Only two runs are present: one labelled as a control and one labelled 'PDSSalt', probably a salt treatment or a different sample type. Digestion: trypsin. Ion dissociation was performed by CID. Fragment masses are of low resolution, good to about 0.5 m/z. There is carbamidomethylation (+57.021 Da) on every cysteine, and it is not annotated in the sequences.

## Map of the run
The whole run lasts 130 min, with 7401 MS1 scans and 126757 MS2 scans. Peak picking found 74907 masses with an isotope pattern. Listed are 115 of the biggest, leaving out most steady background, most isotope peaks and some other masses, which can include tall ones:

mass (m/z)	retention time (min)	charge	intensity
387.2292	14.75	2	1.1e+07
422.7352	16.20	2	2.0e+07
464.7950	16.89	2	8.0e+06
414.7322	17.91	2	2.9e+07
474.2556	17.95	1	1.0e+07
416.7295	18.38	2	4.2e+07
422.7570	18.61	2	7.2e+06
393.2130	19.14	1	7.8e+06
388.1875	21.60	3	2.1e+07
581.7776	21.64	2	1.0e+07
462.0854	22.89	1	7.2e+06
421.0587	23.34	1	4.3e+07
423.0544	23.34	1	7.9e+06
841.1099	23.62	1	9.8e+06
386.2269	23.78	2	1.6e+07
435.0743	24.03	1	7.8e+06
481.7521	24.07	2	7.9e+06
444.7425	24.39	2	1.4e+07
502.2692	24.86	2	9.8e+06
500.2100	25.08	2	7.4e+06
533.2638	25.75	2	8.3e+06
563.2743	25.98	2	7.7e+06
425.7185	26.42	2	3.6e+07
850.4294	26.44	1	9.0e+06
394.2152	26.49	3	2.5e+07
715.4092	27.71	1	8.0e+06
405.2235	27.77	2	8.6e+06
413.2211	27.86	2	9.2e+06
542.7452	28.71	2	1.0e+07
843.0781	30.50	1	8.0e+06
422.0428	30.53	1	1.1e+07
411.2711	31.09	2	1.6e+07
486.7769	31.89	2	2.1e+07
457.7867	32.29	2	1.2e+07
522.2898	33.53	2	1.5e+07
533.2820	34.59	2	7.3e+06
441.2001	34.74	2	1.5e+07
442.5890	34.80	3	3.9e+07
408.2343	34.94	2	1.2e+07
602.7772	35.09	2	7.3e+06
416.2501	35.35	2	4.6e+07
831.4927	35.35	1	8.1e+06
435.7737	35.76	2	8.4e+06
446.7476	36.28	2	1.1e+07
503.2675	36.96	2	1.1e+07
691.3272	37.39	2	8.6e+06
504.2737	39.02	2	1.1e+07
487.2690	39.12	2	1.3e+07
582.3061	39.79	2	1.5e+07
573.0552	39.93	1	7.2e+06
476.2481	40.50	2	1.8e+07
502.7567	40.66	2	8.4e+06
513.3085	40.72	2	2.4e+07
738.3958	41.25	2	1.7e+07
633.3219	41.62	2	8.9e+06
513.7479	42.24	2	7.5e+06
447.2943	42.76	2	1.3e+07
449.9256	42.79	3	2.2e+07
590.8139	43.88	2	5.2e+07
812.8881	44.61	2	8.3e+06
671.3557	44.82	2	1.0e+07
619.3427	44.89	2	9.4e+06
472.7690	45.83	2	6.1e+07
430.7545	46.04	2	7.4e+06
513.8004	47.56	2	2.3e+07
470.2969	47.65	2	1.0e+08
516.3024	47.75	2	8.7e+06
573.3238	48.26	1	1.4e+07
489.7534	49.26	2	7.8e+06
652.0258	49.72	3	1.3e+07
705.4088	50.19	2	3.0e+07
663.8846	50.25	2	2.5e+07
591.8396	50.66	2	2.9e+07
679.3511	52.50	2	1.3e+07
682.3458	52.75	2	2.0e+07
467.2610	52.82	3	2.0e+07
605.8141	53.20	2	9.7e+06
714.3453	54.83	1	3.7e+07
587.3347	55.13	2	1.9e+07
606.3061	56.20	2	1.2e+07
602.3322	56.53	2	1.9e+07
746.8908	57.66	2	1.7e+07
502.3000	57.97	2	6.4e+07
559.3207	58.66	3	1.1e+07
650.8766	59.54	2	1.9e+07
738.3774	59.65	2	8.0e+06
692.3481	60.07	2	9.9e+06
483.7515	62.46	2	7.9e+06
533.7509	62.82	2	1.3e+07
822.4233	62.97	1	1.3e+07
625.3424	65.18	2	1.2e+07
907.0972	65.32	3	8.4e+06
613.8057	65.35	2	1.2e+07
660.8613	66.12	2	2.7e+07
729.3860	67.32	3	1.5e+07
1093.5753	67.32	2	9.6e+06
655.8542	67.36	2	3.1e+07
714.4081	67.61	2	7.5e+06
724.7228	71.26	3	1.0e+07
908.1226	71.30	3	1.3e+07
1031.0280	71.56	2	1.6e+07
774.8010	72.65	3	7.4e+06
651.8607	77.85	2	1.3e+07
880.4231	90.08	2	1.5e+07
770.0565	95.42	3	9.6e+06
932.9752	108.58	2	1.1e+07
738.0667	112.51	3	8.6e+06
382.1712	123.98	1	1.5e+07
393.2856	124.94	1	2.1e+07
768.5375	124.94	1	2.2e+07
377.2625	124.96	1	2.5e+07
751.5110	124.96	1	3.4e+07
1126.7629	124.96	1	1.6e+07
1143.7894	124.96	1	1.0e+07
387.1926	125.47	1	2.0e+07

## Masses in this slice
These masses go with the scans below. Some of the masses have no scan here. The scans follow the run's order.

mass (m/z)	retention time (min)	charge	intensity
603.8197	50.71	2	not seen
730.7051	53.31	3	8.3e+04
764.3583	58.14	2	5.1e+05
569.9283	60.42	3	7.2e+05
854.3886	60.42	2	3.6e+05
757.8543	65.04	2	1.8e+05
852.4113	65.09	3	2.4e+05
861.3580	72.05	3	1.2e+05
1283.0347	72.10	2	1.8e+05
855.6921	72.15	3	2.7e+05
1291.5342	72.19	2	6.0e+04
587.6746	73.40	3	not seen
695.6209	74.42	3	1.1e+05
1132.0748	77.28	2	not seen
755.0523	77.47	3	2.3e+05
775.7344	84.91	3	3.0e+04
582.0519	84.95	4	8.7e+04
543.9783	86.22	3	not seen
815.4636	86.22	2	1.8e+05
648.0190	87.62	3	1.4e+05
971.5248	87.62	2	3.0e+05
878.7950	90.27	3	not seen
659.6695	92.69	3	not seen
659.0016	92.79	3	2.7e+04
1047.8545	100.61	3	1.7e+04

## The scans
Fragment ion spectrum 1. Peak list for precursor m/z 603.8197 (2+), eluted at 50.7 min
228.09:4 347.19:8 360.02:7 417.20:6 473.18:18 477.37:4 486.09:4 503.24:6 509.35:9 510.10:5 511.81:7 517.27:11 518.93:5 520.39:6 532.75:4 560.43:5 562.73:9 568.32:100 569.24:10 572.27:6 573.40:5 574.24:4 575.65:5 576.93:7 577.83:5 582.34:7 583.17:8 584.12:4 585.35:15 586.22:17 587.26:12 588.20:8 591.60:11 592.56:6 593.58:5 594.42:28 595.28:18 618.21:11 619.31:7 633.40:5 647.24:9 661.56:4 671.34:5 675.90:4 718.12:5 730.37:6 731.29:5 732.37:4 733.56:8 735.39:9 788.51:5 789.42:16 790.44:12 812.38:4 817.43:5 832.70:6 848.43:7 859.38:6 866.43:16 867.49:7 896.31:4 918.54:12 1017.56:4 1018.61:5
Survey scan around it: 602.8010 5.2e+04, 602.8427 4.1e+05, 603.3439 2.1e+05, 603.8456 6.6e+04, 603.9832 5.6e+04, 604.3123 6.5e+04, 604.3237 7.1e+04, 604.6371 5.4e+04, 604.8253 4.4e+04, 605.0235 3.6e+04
Fragment ions:
347.19: y3
1018.61: y12
859.38: y10-NH3
789.42: y9 or b10
Rank 1: TSAASGGSIGAISK 0.90

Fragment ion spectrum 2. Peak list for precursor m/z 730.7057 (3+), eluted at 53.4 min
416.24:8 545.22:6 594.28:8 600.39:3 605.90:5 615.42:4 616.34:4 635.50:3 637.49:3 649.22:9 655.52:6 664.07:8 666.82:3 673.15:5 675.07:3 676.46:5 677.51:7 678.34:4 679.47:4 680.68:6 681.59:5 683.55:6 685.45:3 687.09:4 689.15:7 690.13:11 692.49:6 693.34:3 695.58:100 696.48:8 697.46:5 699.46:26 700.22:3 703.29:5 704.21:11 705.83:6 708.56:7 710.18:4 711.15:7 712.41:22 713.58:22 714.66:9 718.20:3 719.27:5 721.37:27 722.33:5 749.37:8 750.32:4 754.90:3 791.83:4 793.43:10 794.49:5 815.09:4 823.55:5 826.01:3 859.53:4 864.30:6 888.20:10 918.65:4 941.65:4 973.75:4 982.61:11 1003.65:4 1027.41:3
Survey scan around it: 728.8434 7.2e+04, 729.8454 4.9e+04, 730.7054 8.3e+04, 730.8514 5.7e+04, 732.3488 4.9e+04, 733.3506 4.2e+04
Fragment ions:
416.24: y4
545.22: y5
692.49: y6
749.37: y7
864.30: y8
1027.41: y9
699.46: y12++
982.61: y17++
793.43: b7
1003.65: b9
664.07: b11++
721.37: b12++
888.20: b15++
712.41: b12-H2O++
693.34: y6 isotope
750.32: y7 isotope
794.49: b7 isotope
Rank 1: LLQNKPVPICYDGFEPSGR 0.99

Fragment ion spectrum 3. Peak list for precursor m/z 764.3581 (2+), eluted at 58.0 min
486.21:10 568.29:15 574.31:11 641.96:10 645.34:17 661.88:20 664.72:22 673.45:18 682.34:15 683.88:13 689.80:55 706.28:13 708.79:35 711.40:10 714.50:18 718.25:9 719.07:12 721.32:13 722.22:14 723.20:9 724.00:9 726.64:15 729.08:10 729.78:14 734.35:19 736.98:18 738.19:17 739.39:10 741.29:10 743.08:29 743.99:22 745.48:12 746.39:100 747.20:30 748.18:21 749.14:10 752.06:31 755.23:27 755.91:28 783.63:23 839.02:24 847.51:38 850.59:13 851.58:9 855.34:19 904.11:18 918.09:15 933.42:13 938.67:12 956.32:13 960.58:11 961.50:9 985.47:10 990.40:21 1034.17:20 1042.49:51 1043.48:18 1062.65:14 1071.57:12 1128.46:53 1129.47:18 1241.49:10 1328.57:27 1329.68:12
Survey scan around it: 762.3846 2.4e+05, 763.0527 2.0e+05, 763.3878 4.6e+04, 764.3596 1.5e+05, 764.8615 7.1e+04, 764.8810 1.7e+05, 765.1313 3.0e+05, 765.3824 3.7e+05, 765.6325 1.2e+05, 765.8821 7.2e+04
Fragment ions:
568.29: y4
855.34: y7
956.32: y8
1071.57: y9
1128.46: y10
1241.49: y11
1328.57: y12
729.08: y13++
673.45: b7
847.51: b9
960.58: b10
755.23: precursor-H2O++
1129.47: y10 isotope
1329.68: y12 isotope
Rank 1: AQSIGDTSSLDFMR 0.99

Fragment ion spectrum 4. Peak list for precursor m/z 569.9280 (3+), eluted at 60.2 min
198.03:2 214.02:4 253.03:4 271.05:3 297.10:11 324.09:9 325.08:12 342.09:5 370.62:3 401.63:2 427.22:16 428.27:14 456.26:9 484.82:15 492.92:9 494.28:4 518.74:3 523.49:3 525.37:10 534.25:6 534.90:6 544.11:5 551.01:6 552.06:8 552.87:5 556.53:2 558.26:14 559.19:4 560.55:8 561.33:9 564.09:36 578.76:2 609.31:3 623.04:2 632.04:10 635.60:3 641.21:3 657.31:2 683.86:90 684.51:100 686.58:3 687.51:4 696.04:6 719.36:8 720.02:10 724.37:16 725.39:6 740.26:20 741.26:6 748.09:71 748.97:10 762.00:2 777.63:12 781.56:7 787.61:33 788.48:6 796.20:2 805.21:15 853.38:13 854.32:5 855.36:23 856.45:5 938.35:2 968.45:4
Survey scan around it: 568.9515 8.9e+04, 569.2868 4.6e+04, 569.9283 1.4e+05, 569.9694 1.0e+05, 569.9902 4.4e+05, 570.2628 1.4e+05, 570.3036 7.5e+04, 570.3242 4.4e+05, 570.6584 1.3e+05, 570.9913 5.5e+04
Fragment ions:
609.31: y5
724.37: y6
855.36: y7
968.45: y8
484.82: y8++
534.25: y9++
641.21: b5
740.26: b6
853.38: b7
427.22: b7++
492.92: b8++
632.04: b10++
781.56: b13++
525.37: y9-H2O++
564.09: precursor-H2O+++
725.39: y6 isotope
741.26: b6 isotope
854.32: b7 isotope
856.45: y7 isotope
Rank 1: HICDDVLMDYDALK 0.99

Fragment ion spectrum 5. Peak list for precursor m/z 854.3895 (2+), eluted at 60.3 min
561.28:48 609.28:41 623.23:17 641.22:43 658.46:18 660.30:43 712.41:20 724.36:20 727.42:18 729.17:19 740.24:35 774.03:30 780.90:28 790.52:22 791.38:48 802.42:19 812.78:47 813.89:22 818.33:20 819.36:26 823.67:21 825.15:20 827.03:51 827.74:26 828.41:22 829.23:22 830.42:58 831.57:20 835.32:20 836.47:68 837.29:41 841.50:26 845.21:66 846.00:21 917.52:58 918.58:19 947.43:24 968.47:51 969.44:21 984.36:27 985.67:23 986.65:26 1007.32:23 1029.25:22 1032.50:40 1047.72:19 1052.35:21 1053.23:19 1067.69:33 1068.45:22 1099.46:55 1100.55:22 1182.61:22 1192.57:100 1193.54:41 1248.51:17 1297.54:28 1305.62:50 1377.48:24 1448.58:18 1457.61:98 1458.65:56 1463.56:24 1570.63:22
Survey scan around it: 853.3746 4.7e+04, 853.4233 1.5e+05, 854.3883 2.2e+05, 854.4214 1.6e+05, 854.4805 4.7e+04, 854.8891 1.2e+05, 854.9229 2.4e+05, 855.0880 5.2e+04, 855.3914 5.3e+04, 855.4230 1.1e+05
The same neutral mass as scan 4, in a different charge state and at about the same time. Recurring here: that scan's b5, b6, y5, y6 and y8.
Fragment ions:
609.28: y5
724.36: y6
968.47: y8
1067.69: y9
1182.61: y10
1297.54: y11
1457.61: y12
1570.63: y13
641.22: b5
740.24: b6
984.36: b8
1099.46: b9
1377.48: b11
1448.58: b12
623.23: b5-H2O
835.32: b7-H2O
845.21: precursor-H2O++
969.44: y8 isotope
1100.55: b9 isotope
1458.65: y12 isotope
Rank 1: HICDDVLMDYDALK 0.99

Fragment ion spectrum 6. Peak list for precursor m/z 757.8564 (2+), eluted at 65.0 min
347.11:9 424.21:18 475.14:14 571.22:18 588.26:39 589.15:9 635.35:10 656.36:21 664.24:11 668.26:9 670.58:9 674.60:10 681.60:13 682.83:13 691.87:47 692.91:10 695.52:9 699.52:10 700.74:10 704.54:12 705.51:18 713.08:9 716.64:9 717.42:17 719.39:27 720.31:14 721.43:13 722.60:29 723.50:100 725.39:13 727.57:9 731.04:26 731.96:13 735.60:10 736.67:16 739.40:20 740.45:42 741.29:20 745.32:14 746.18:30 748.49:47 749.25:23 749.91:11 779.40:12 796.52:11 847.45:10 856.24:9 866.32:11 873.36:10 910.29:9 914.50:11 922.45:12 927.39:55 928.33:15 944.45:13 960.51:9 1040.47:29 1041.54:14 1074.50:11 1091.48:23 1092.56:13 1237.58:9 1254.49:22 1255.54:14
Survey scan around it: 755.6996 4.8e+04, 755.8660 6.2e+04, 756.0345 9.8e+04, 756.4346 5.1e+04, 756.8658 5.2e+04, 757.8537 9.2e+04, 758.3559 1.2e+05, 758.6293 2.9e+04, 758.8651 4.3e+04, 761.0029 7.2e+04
Fragment ions:
424.21: y4
927.39: y9
1040.47: y10
347.11: b3
475.14: b4
588.26: b5
873.36: b8
944.45: b9
1091.48: b10
1254.49: b11
910.29: y9-NH3
1074.50: b10-NH3
571.22: y5 or b5-NH3
748.49: precursor-H2O++
589.15: b5 isotope
928.33: y9 isotope
1041.54: y10 isotope
1092.56: b10 isotope
1255.54: b11 isotope
Rank 1: AQFQIGNNAFYGAN 0.99

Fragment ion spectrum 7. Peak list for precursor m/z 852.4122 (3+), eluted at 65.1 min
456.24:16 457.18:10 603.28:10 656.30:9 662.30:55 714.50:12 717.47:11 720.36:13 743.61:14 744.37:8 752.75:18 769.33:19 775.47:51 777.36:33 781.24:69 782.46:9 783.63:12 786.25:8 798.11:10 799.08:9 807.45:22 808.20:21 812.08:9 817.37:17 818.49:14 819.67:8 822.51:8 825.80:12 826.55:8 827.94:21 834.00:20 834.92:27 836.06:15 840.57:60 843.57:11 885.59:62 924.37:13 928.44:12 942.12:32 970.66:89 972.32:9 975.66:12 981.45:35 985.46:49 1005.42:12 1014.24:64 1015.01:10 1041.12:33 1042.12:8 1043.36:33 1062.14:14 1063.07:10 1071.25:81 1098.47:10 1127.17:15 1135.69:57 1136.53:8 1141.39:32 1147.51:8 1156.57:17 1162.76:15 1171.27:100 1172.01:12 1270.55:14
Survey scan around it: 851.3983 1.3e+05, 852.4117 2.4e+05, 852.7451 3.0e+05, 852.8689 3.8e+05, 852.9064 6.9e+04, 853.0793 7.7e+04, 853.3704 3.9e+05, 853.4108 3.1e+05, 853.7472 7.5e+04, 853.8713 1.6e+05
Fragment ions:
1098.47: y9
777.36: y13++
827.94: y14++
885.59: y15++
942.12: y16++
970.66: y17++
1014.24: y18++
1071.25: y19++
714.50: y19+++
1135.69: y20++
1171.27: y21++
781.24: y21+++
786.25: b8
822.51: b16++
985.46: b10-NH3
720.36: b14-H2O++
656.30: b7-NH3 or y11++
Rank 1: TLAENSGLDTQDVIVSLENEHDR 0.99

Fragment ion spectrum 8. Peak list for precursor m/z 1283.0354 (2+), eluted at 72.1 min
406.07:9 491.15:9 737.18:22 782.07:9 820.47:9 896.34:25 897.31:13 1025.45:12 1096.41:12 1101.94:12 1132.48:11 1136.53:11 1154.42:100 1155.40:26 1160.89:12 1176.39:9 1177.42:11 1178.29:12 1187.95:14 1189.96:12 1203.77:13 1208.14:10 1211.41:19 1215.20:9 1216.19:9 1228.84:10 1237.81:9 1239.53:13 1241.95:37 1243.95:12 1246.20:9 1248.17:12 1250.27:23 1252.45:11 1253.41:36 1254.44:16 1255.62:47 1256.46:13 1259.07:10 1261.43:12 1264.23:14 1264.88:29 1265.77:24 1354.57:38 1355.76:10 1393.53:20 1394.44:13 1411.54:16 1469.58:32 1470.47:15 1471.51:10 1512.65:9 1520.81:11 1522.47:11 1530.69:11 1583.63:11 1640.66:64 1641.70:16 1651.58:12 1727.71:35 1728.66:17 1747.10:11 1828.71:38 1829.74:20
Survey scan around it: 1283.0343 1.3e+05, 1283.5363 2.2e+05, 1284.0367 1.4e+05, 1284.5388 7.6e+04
Fragment ions:
406.07: y4
896.34: y8
1025.45: y9
1154.42: y10
1253.41: y11
1354.57: y12
1469.58: y13
1583.63: y14
1640.66: y15
1727.71: y16
1828.71: y17
1160.89: y21++
737.18: b6
1096.41: b10
1211.41: b11
1411.54: b13
1136.53: y10-H2O
1393.53: b13-H2O
1522.47: b14-H2O
1651.58: b15-H2O
1155.40: y10 isotope
1254.44: y11 isotope
1355.76: y12 isotope
1470.47: y13 isotope
1641.70: y15 isotope
1728.66: y16 isotope
1829.74: y17 isotope
Rank 1: IMDDFDTSGNDTVEEDEFVAGMK 0.99

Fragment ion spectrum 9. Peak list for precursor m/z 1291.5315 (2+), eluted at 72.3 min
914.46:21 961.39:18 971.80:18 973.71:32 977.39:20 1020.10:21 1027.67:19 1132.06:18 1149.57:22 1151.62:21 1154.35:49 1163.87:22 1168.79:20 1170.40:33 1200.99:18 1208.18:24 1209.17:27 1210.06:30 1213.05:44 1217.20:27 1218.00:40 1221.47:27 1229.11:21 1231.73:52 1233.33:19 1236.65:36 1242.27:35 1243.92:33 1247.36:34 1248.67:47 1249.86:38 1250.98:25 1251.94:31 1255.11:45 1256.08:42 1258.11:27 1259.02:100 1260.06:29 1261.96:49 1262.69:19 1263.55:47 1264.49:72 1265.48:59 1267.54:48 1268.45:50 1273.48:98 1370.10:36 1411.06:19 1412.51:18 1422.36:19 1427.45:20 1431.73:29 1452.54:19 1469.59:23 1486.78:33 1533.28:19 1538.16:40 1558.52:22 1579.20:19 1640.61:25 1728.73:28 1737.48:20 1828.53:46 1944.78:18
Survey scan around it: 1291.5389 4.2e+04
Fragment ions:
1154.35: y10
1469.59: y13
1640.61: y15
1828.53: y17
1427.45: b13
1452.54: y13-NH3
Rank 1: IM[Oxidation]DDFDTSGNDTVEEDEFVAGMK at M+1 0.60; else something else 0.40

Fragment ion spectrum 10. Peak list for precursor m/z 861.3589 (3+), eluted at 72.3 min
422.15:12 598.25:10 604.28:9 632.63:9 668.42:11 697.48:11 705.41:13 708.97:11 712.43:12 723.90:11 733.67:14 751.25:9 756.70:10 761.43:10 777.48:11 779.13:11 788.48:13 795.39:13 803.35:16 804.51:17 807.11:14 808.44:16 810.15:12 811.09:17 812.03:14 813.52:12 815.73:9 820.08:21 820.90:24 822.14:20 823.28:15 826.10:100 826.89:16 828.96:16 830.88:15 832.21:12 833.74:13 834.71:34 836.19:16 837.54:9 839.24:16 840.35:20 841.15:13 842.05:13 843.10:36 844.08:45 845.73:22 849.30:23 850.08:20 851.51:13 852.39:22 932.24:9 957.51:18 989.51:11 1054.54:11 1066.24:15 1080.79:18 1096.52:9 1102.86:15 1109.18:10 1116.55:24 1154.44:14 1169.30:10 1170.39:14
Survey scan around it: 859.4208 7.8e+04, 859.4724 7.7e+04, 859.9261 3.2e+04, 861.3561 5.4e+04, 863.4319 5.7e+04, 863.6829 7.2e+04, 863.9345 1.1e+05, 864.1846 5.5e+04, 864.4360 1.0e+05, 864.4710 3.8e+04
Fragment ions:
422.15: y4
668.42: y6
1170.39: y10
828.96: y15++
1169.30: y21++
1096.52: b10
957.51: b17++
604.28: b5-H2O
826.10: b15-H2O++
Rank 1: IMDDFDTSGNDTVEEDEFVAGM[Oxidation]K at M+1 0.70; else something else 0.30

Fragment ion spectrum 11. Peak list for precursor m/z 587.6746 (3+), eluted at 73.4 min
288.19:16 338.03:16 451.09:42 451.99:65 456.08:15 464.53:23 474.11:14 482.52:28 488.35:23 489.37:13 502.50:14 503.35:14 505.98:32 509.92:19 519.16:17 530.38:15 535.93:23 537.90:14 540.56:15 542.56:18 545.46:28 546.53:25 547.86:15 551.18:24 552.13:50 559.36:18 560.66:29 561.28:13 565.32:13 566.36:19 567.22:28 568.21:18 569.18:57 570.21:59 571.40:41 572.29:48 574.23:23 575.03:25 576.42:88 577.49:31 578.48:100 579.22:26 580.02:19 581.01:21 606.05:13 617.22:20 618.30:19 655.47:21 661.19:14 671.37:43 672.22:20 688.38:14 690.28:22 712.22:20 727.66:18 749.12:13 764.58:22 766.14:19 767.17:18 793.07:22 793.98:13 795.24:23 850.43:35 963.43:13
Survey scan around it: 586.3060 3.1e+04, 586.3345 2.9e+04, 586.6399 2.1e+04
Fragment ions:
570.21: y9++
766.14: y13++
474.11: b9++
552.13: b10++
451.99: b12+++
Rank 1: MVTPPPPLLRLHPHR 0.45; else something else 0.55

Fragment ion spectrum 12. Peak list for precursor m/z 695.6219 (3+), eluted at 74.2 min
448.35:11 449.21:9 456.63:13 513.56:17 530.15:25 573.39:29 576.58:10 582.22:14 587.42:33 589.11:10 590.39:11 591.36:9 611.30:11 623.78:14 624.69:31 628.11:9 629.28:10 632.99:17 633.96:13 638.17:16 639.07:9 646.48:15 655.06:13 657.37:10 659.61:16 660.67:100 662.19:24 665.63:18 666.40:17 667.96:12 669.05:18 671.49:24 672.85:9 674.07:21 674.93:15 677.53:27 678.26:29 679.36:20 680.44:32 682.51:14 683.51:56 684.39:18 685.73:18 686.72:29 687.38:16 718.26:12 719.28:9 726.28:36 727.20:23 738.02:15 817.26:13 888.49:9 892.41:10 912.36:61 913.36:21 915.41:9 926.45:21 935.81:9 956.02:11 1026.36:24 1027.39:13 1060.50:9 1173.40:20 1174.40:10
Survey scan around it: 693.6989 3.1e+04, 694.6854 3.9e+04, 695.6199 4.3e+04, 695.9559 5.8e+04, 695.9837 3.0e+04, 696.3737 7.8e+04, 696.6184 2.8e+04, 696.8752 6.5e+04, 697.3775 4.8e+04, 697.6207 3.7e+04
Fragment ions:
611.30: y5
726.28: y6
912.36: y7
530.15: y8++
1026.36: b9
1173.40: b10
587.42: b10++
680.44: b11++
738.02: b12++
926.45: b15++
913.36: y7 isotope
1027.39: b9 isotope
1174.40: b10 isotope
Rank 1: FDLHGPDDEFWDDFDSK 0.90

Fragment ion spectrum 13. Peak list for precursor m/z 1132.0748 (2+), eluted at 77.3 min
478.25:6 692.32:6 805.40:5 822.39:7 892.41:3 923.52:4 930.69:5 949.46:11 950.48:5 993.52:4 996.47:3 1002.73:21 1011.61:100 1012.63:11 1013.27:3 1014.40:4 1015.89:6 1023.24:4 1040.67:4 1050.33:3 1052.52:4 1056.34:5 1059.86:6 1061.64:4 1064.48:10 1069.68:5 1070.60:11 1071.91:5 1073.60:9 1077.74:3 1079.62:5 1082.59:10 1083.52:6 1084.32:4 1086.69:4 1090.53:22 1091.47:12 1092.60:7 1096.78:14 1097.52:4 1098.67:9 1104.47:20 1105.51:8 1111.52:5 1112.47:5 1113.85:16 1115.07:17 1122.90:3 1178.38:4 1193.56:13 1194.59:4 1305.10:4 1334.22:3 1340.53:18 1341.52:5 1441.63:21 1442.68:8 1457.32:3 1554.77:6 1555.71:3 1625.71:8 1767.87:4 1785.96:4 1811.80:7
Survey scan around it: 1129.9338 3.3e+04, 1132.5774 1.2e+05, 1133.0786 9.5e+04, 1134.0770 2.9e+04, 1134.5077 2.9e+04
Fragment ions:
478.25: y4
892.41: y8
949.46: y9
1064.48: y10
1193.56: y11
1340.53: y12
1441.63: y13
1625.71: y15
1811.80: y17
1011.61: y19++
822.39: b8
923.52: b9
1070.60: b10
1785.96: b17
1002.73: y19-H2O++
1052.52: b10-H2O
1767.87: b17-H2O
950.48: y9 isotope
1194.59: y11 isotope
1341.52: y12 isotope
1442.68: y13 isotope
Rank 1: LQPLGEALTFEDGSLTLSESR 0.99

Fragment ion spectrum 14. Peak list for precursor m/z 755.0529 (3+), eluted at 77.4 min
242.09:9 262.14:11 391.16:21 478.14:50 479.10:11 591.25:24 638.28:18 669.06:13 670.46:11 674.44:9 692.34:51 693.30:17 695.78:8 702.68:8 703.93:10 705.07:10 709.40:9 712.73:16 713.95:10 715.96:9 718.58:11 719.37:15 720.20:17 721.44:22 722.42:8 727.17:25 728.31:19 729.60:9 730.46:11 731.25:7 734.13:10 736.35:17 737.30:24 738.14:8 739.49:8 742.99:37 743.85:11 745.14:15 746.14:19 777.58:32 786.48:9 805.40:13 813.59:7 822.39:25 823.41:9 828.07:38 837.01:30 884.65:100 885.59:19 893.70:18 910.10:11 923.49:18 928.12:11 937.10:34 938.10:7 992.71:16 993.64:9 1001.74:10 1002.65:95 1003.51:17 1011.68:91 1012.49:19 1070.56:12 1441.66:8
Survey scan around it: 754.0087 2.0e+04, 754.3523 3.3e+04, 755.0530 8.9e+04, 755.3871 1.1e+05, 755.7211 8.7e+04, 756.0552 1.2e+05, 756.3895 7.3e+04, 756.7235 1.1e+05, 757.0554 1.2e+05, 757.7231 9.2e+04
The same neutral mass as scan 13, at another charge and at about the same time. The peaks in common include that scan's b8, b9, b10, y4, y13 and y19++.
Fragment ions:
262.14: y2
391.16: y3
478.14: y4
591.25: y5
692.34: y6
805.40: y7
1441.66: y13
721.44: y13++
813.59: y15++
1011.68: y19++
242.09: b2
638.28: b6
709.40: b7
822.39: b8
923.49: b9
1070.56: b10
786.48: b15++
837.01: b16++
893.70: b17++
937.10: b18++
1001.74: b19++
1002.65: y19-H2O++
828.07: b16-H2O++
884.65: b17-H2O++
928.12: b18-H2O++
777.58: b15-H2O++ or y14++
479.10: y4 isotope
693.30: y6 isotope
823.41: b8 isotope
Rank 1: LQPLGEALTFEDGSLTLSESR 0.99

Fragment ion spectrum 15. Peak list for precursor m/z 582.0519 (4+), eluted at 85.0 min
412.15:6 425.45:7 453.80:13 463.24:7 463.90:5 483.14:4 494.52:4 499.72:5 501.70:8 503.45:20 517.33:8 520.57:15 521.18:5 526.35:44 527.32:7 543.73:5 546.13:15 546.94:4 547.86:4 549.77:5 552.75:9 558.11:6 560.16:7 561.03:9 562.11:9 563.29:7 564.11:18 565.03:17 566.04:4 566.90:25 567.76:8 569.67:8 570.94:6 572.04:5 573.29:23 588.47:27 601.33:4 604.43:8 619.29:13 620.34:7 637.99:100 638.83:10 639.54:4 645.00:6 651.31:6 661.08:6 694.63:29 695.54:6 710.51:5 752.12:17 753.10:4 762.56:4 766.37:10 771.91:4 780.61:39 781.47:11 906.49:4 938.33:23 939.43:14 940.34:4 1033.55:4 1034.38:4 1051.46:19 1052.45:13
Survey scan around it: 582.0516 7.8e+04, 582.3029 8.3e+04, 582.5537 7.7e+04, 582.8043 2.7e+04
Fragment ions:
762.56: y6
906.49: y8
453.80: y8++
503.45: y9++
588.47: y11++
637.99: y12++
694.63: y13++
752.12: y14++
780.61: y15++
619.29: b5
766.37: b6
938.33: b8
1051.46: b9
526.35: b9++
1033.55: b9-H2O
566.90: b10-H2O++
620.34: b5 isotope
939.43: b8 isotope
1052.45: b9 isotope
Rank 1: QFVEDFGDLVGLVGSLDLHHK 0.99

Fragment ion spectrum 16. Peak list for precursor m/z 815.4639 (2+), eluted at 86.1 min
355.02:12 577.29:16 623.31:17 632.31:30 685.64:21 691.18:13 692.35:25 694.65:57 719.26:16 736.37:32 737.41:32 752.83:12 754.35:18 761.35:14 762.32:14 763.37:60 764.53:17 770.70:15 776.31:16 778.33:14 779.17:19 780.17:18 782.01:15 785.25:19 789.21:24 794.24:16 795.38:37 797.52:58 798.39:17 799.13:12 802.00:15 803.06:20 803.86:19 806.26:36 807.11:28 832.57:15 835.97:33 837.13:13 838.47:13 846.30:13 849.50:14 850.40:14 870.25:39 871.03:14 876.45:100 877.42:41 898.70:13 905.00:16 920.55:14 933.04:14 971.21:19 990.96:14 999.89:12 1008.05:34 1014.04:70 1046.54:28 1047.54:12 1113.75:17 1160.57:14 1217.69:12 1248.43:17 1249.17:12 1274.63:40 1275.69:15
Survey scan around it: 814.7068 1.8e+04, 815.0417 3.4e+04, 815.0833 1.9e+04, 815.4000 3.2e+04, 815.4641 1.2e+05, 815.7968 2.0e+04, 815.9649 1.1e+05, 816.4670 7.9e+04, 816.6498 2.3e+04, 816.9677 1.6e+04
Fragment ions:
577.29: y5
692.35: y6
763.37: y7
876.45: y8
1046.54: y10
1160.57: y11
1217.69: y12
1274.63: y13
694.65: y14++
754.35: b8
623.31: b7-H2O
736.37: b8-H2O
849.50: b9-H2O
850.40: b9-NH3
920.55: b10-H2O
806.26: precursor-H2O++
764.53: y7 isotope
877.42: y8 isotope
1047.54: y10 isotope
1275.69: y13 isotope
Rank 1: ELLGGNGILADFLVAK 0.99

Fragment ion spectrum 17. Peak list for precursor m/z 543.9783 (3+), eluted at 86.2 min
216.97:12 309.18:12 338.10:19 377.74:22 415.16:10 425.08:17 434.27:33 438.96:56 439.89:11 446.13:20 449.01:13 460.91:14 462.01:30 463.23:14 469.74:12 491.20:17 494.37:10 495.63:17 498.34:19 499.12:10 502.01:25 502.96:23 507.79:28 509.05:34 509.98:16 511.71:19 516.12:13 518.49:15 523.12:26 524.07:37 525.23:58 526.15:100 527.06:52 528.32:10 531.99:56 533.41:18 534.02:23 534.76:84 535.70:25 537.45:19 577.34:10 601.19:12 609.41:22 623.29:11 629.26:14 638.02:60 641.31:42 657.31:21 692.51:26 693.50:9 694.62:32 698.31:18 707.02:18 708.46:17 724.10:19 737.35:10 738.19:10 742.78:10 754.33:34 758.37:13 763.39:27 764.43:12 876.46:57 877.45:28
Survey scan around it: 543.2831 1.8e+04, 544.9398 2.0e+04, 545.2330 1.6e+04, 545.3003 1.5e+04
The same neutral mass as scan 16, at another charge and at about the same time. Shared peaks include scan 16's b8, y5, y7, y8 and y14++.
Fragment ions:
577.34: y5
763.39: y7
876.46: y8
438.96: y8++
524.07: y10++
609.41: y12++
638.02: y13++
694.62: y14++
641.31: b7
754.33: b8
377.74: b8++
434.27: b9++
469.74: b10++
657.31: b13++
707.02: b14++
623.29: b7-H2O
460.91: b10-H2O++
764.43: y7 isotope
877.45: y8 isotope
Rank 1: ELLGGNGILADFLVAK 0.99

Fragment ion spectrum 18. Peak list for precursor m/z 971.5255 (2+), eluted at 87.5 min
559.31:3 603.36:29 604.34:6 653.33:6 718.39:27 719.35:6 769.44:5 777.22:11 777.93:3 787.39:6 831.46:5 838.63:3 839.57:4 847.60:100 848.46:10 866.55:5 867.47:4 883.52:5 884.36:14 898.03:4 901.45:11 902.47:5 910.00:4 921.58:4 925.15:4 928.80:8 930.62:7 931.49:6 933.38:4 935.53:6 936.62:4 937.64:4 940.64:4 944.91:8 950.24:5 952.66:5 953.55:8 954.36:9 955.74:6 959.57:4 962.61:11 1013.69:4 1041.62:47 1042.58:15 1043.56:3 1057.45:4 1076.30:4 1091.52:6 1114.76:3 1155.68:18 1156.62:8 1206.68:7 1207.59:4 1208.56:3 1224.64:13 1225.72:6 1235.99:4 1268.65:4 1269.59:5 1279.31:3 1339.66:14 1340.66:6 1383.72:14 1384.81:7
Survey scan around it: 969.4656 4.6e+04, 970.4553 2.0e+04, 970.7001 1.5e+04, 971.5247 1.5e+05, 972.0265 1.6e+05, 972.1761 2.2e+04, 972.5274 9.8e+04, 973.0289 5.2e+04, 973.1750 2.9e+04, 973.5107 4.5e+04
Fragment ions:
603.36: y5
718.39: y6
831.46: y7
1041.62: y9
1155.68: y10
1268.65: y11
1383.72: y12
847.60: y15++
898.03: y16++
559.31: b5
787.39: b7
901.45: b8
1224.64: b11
1339.66: b12
769.44: b7-H2O
883.52: b8-H2O
884.36: b8-NH3
1206.68: b11-H2O
962.61: precursor-H2O++
604.34: y5 isotope
719.35: y6 isotope
902.47: b8 isotope
1042.58: y9 isotope
1156.62: y10 isotope
1225.72: b11 isotope
1340.66: b12 isotope
1384.81: y12 isotope
Rank 1: FTPNVDLNPLIDPLFAR 0.99

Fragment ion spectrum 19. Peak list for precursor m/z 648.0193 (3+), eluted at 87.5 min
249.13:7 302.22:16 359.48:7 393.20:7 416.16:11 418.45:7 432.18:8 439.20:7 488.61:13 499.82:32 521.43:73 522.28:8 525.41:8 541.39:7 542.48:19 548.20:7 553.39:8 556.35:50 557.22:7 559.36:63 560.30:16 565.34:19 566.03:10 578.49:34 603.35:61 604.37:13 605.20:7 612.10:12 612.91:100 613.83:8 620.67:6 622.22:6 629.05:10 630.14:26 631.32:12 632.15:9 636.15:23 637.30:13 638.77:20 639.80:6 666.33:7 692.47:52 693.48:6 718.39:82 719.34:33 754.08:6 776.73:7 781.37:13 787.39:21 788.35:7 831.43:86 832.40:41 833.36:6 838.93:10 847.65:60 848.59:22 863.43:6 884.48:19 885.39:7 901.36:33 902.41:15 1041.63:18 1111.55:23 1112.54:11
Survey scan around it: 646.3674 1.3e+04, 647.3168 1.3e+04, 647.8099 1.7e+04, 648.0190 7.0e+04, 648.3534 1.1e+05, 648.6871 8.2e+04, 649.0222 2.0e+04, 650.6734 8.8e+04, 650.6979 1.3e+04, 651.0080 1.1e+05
The same neutral mass as scan 18, in a different charge state and at about the same time. The peaks in common include scan 18's b5, b7, b8, y5, y6, y7, y9 and y15++.
Fragment ions:
393.20: y3
603.35: y5
302.22: y5++
718.39: y6
831.43: y7
416.16: y7++
1041.63: y9
521.43: y9++
578.49: y10++
692.47: y12++
847.65: y15++
249.13: b2
559.36: b5
787.39: b7
901.36: b8
499.82: b9++
1111.55: b10
556.35: b10++
612.91: b11++
884.48: b16++
432.18: a4
560.30: b5 isotope
604.37: y5 isotope
719.34: y6 isotope
788.35: b7 isotope
832.40: y7 isotope
902.41: b8 isotope
1112.54: b10 isotope
Rank 1: FTPNVDLNPLIDPLFAR 0.99

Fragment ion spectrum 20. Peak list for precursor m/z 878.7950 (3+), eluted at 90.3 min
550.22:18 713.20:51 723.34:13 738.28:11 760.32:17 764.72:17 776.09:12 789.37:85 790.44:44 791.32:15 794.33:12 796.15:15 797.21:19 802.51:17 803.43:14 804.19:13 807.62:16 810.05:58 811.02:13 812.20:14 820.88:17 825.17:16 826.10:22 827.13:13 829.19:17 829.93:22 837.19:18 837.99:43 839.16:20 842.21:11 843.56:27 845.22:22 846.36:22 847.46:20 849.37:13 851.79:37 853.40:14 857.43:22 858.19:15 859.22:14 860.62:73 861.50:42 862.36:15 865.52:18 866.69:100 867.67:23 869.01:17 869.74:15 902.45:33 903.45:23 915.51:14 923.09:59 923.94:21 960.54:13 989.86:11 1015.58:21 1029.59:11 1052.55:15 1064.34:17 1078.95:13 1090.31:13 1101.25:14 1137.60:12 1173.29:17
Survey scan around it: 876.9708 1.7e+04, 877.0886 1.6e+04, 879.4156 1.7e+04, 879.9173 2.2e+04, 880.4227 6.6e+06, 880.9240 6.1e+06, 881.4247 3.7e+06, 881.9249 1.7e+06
Fragment ions:
789.37: y7
902.45: y8
1015.58: y9
738.28: b6
760.32: b14++
810.05: b15++
866.69: b16++
923.09: b17++
849.37: b7-H2O
790.44: y7 isotope
903.45: y8 isotope
Rank 1: ICGFLFEPIQGEAGVIIPPDGYLK at M+1 0.90

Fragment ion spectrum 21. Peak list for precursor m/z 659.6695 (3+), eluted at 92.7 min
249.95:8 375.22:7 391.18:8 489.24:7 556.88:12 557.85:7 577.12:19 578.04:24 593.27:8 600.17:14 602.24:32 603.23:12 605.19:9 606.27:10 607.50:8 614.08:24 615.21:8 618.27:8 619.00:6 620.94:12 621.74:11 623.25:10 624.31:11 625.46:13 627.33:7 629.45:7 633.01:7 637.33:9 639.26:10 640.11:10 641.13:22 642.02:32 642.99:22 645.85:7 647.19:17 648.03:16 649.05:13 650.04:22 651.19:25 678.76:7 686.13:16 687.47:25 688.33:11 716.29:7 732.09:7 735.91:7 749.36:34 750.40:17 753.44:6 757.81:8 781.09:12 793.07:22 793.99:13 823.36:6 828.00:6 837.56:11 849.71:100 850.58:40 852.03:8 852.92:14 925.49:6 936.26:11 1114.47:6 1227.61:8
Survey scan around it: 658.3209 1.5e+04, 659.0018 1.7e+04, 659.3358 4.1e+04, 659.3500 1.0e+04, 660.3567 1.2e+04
Fragment ions:
602.24: y5
749.36: y6
375.22: y6++
629.45: y10++
686.13: y11++
793.07: y13++
849.71: y14++
391.18: b3
614.08: b10++
687.47: b11++
489.24: b4-NH3
828.00: b14-H2O++
603.23: y5 isotope
750.40: y6 isotope
Rank 1: NYLDVIEHELFGEIQR at M+2 0.85; else N[Deamidated]YLDVIEHELFGEIQR at M+1 0.10

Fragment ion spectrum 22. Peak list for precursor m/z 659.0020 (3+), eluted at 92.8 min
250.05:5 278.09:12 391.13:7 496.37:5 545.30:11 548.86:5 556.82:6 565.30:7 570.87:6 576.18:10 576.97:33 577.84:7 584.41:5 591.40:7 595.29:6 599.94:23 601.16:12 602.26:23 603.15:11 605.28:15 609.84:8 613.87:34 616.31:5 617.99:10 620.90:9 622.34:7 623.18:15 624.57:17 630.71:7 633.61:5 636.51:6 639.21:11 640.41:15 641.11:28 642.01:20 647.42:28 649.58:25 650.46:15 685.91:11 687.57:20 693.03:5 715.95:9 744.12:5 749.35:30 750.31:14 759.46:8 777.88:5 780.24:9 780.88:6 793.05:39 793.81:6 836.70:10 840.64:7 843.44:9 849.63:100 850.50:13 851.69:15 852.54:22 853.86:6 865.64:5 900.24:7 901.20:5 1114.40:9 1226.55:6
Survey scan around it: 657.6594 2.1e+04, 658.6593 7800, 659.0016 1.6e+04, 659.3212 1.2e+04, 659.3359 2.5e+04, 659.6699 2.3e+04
Fragment ions:
545.30: y4
602.26: y5
749.35: y6
496.37: y8++
685.91: y11++
793.05: y13++
849.63: y14++
278.09: b2
391.13: b3
605.28: b5
1226.55: b10
613.87: b10++
687.57: b11++
715.95: b12++
780.24: b13++
836.70: b14++
584.41: y5-H2O
250.05: a2
603.15: y5 isotope
750.31: y6 isotope
Rank 1: NYLDVIEHELFGEIQR 0.99

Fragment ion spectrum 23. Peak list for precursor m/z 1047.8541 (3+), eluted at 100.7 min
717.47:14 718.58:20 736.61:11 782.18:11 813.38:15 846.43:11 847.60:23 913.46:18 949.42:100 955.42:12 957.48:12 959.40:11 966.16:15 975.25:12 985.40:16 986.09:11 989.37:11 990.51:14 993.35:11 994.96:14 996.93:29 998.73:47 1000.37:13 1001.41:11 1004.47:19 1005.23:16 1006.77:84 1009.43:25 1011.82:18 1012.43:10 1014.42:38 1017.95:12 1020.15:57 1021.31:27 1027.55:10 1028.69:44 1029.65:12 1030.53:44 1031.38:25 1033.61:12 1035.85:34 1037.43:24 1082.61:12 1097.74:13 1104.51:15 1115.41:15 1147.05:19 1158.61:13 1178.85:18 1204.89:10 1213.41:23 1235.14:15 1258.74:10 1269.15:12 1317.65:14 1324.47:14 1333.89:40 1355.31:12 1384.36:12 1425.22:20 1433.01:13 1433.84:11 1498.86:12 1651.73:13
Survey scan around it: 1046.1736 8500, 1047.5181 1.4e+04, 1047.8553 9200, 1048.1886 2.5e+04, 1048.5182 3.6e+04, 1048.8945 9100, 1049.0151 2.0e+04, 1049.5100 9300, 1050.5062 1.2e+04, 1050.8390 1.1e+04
Fragment ions:
717.47: y6
846.43: y7
959.40: y8
1030.53: y9
1258.74: y11
986.09: y17++
1014.42: y26+++
813.38: b14++
998.73: b17++
1269.15: b22++
1333.89: b23++
1384.36: b24++
1082.61: b19-H2O++
1031.38: y9 isotope
Rank 1: VHESVVMDLCQVLDQELDALEIETVQK at M+1 0.99

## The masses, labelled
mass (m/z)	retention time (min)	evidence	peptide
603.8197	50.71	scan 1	TSAASGGSIGAISK
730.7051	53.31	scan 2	LLQNKPVPICYDGFEPSGR
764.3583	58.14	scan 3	AQSIGDTSSLDFMR
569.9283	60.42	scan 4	HICDDVLMDYDALK
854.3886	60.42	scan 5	HICDDVLMDYDALK
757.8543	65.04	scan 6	AQFQIGNNAFYGAN
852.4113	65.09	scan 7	TLAENSGLDTQDVIVSLENEHDR
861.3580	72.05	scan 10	IMDDFDTSGNDTVEEDEFVAGM[Oxidation]K at M+1 (uncertain)
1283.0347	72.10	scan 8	IMDDFDTSGNDTVEEDEFVAGMK
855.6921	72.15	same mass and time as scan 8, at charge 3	IMDDFDTSGNDTVEEDEFVAGMK
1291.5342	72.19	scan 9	IM[Oxidation]DDFDTSGNDTVEEDEFVAGMK at M+1 (uncertain)
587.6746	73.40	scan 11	MVTPPPPLLRLHPHR (only a guess)
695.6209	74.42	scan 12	FDLHGPDDEFWDDFDSK
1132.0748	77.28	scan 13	LQPLGEALTFEDGSLTLSESR
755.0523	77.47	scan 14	LQPLGEALTFEDGSLTLSESR
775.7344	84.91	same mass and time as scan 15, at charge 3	QFVEDFGDLVGLVGSLDLHHK
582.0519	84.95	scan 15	QFVEDFGDLVGLVGSLDLHHK
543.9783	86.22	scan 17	ELLGGNGILADFLVAK
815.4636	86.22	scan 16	ELLGGNGILADFLVAK
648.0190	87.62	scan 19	FTPNVDLNPLIDPLFAR
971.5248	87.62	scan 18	FTPNVDLNPLIDPLFAR
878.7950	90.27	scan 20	ICGFLFEPIQGEAGVIIPPDGYLK at M+1
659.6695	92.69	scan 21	NYLDVIEHELFGEIQR at M+2
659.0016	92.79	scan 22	NYLDVIEHELFGEIQR
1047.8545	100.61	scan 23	VHESVVMDLCQVLDQELDALEIETVQK at M+1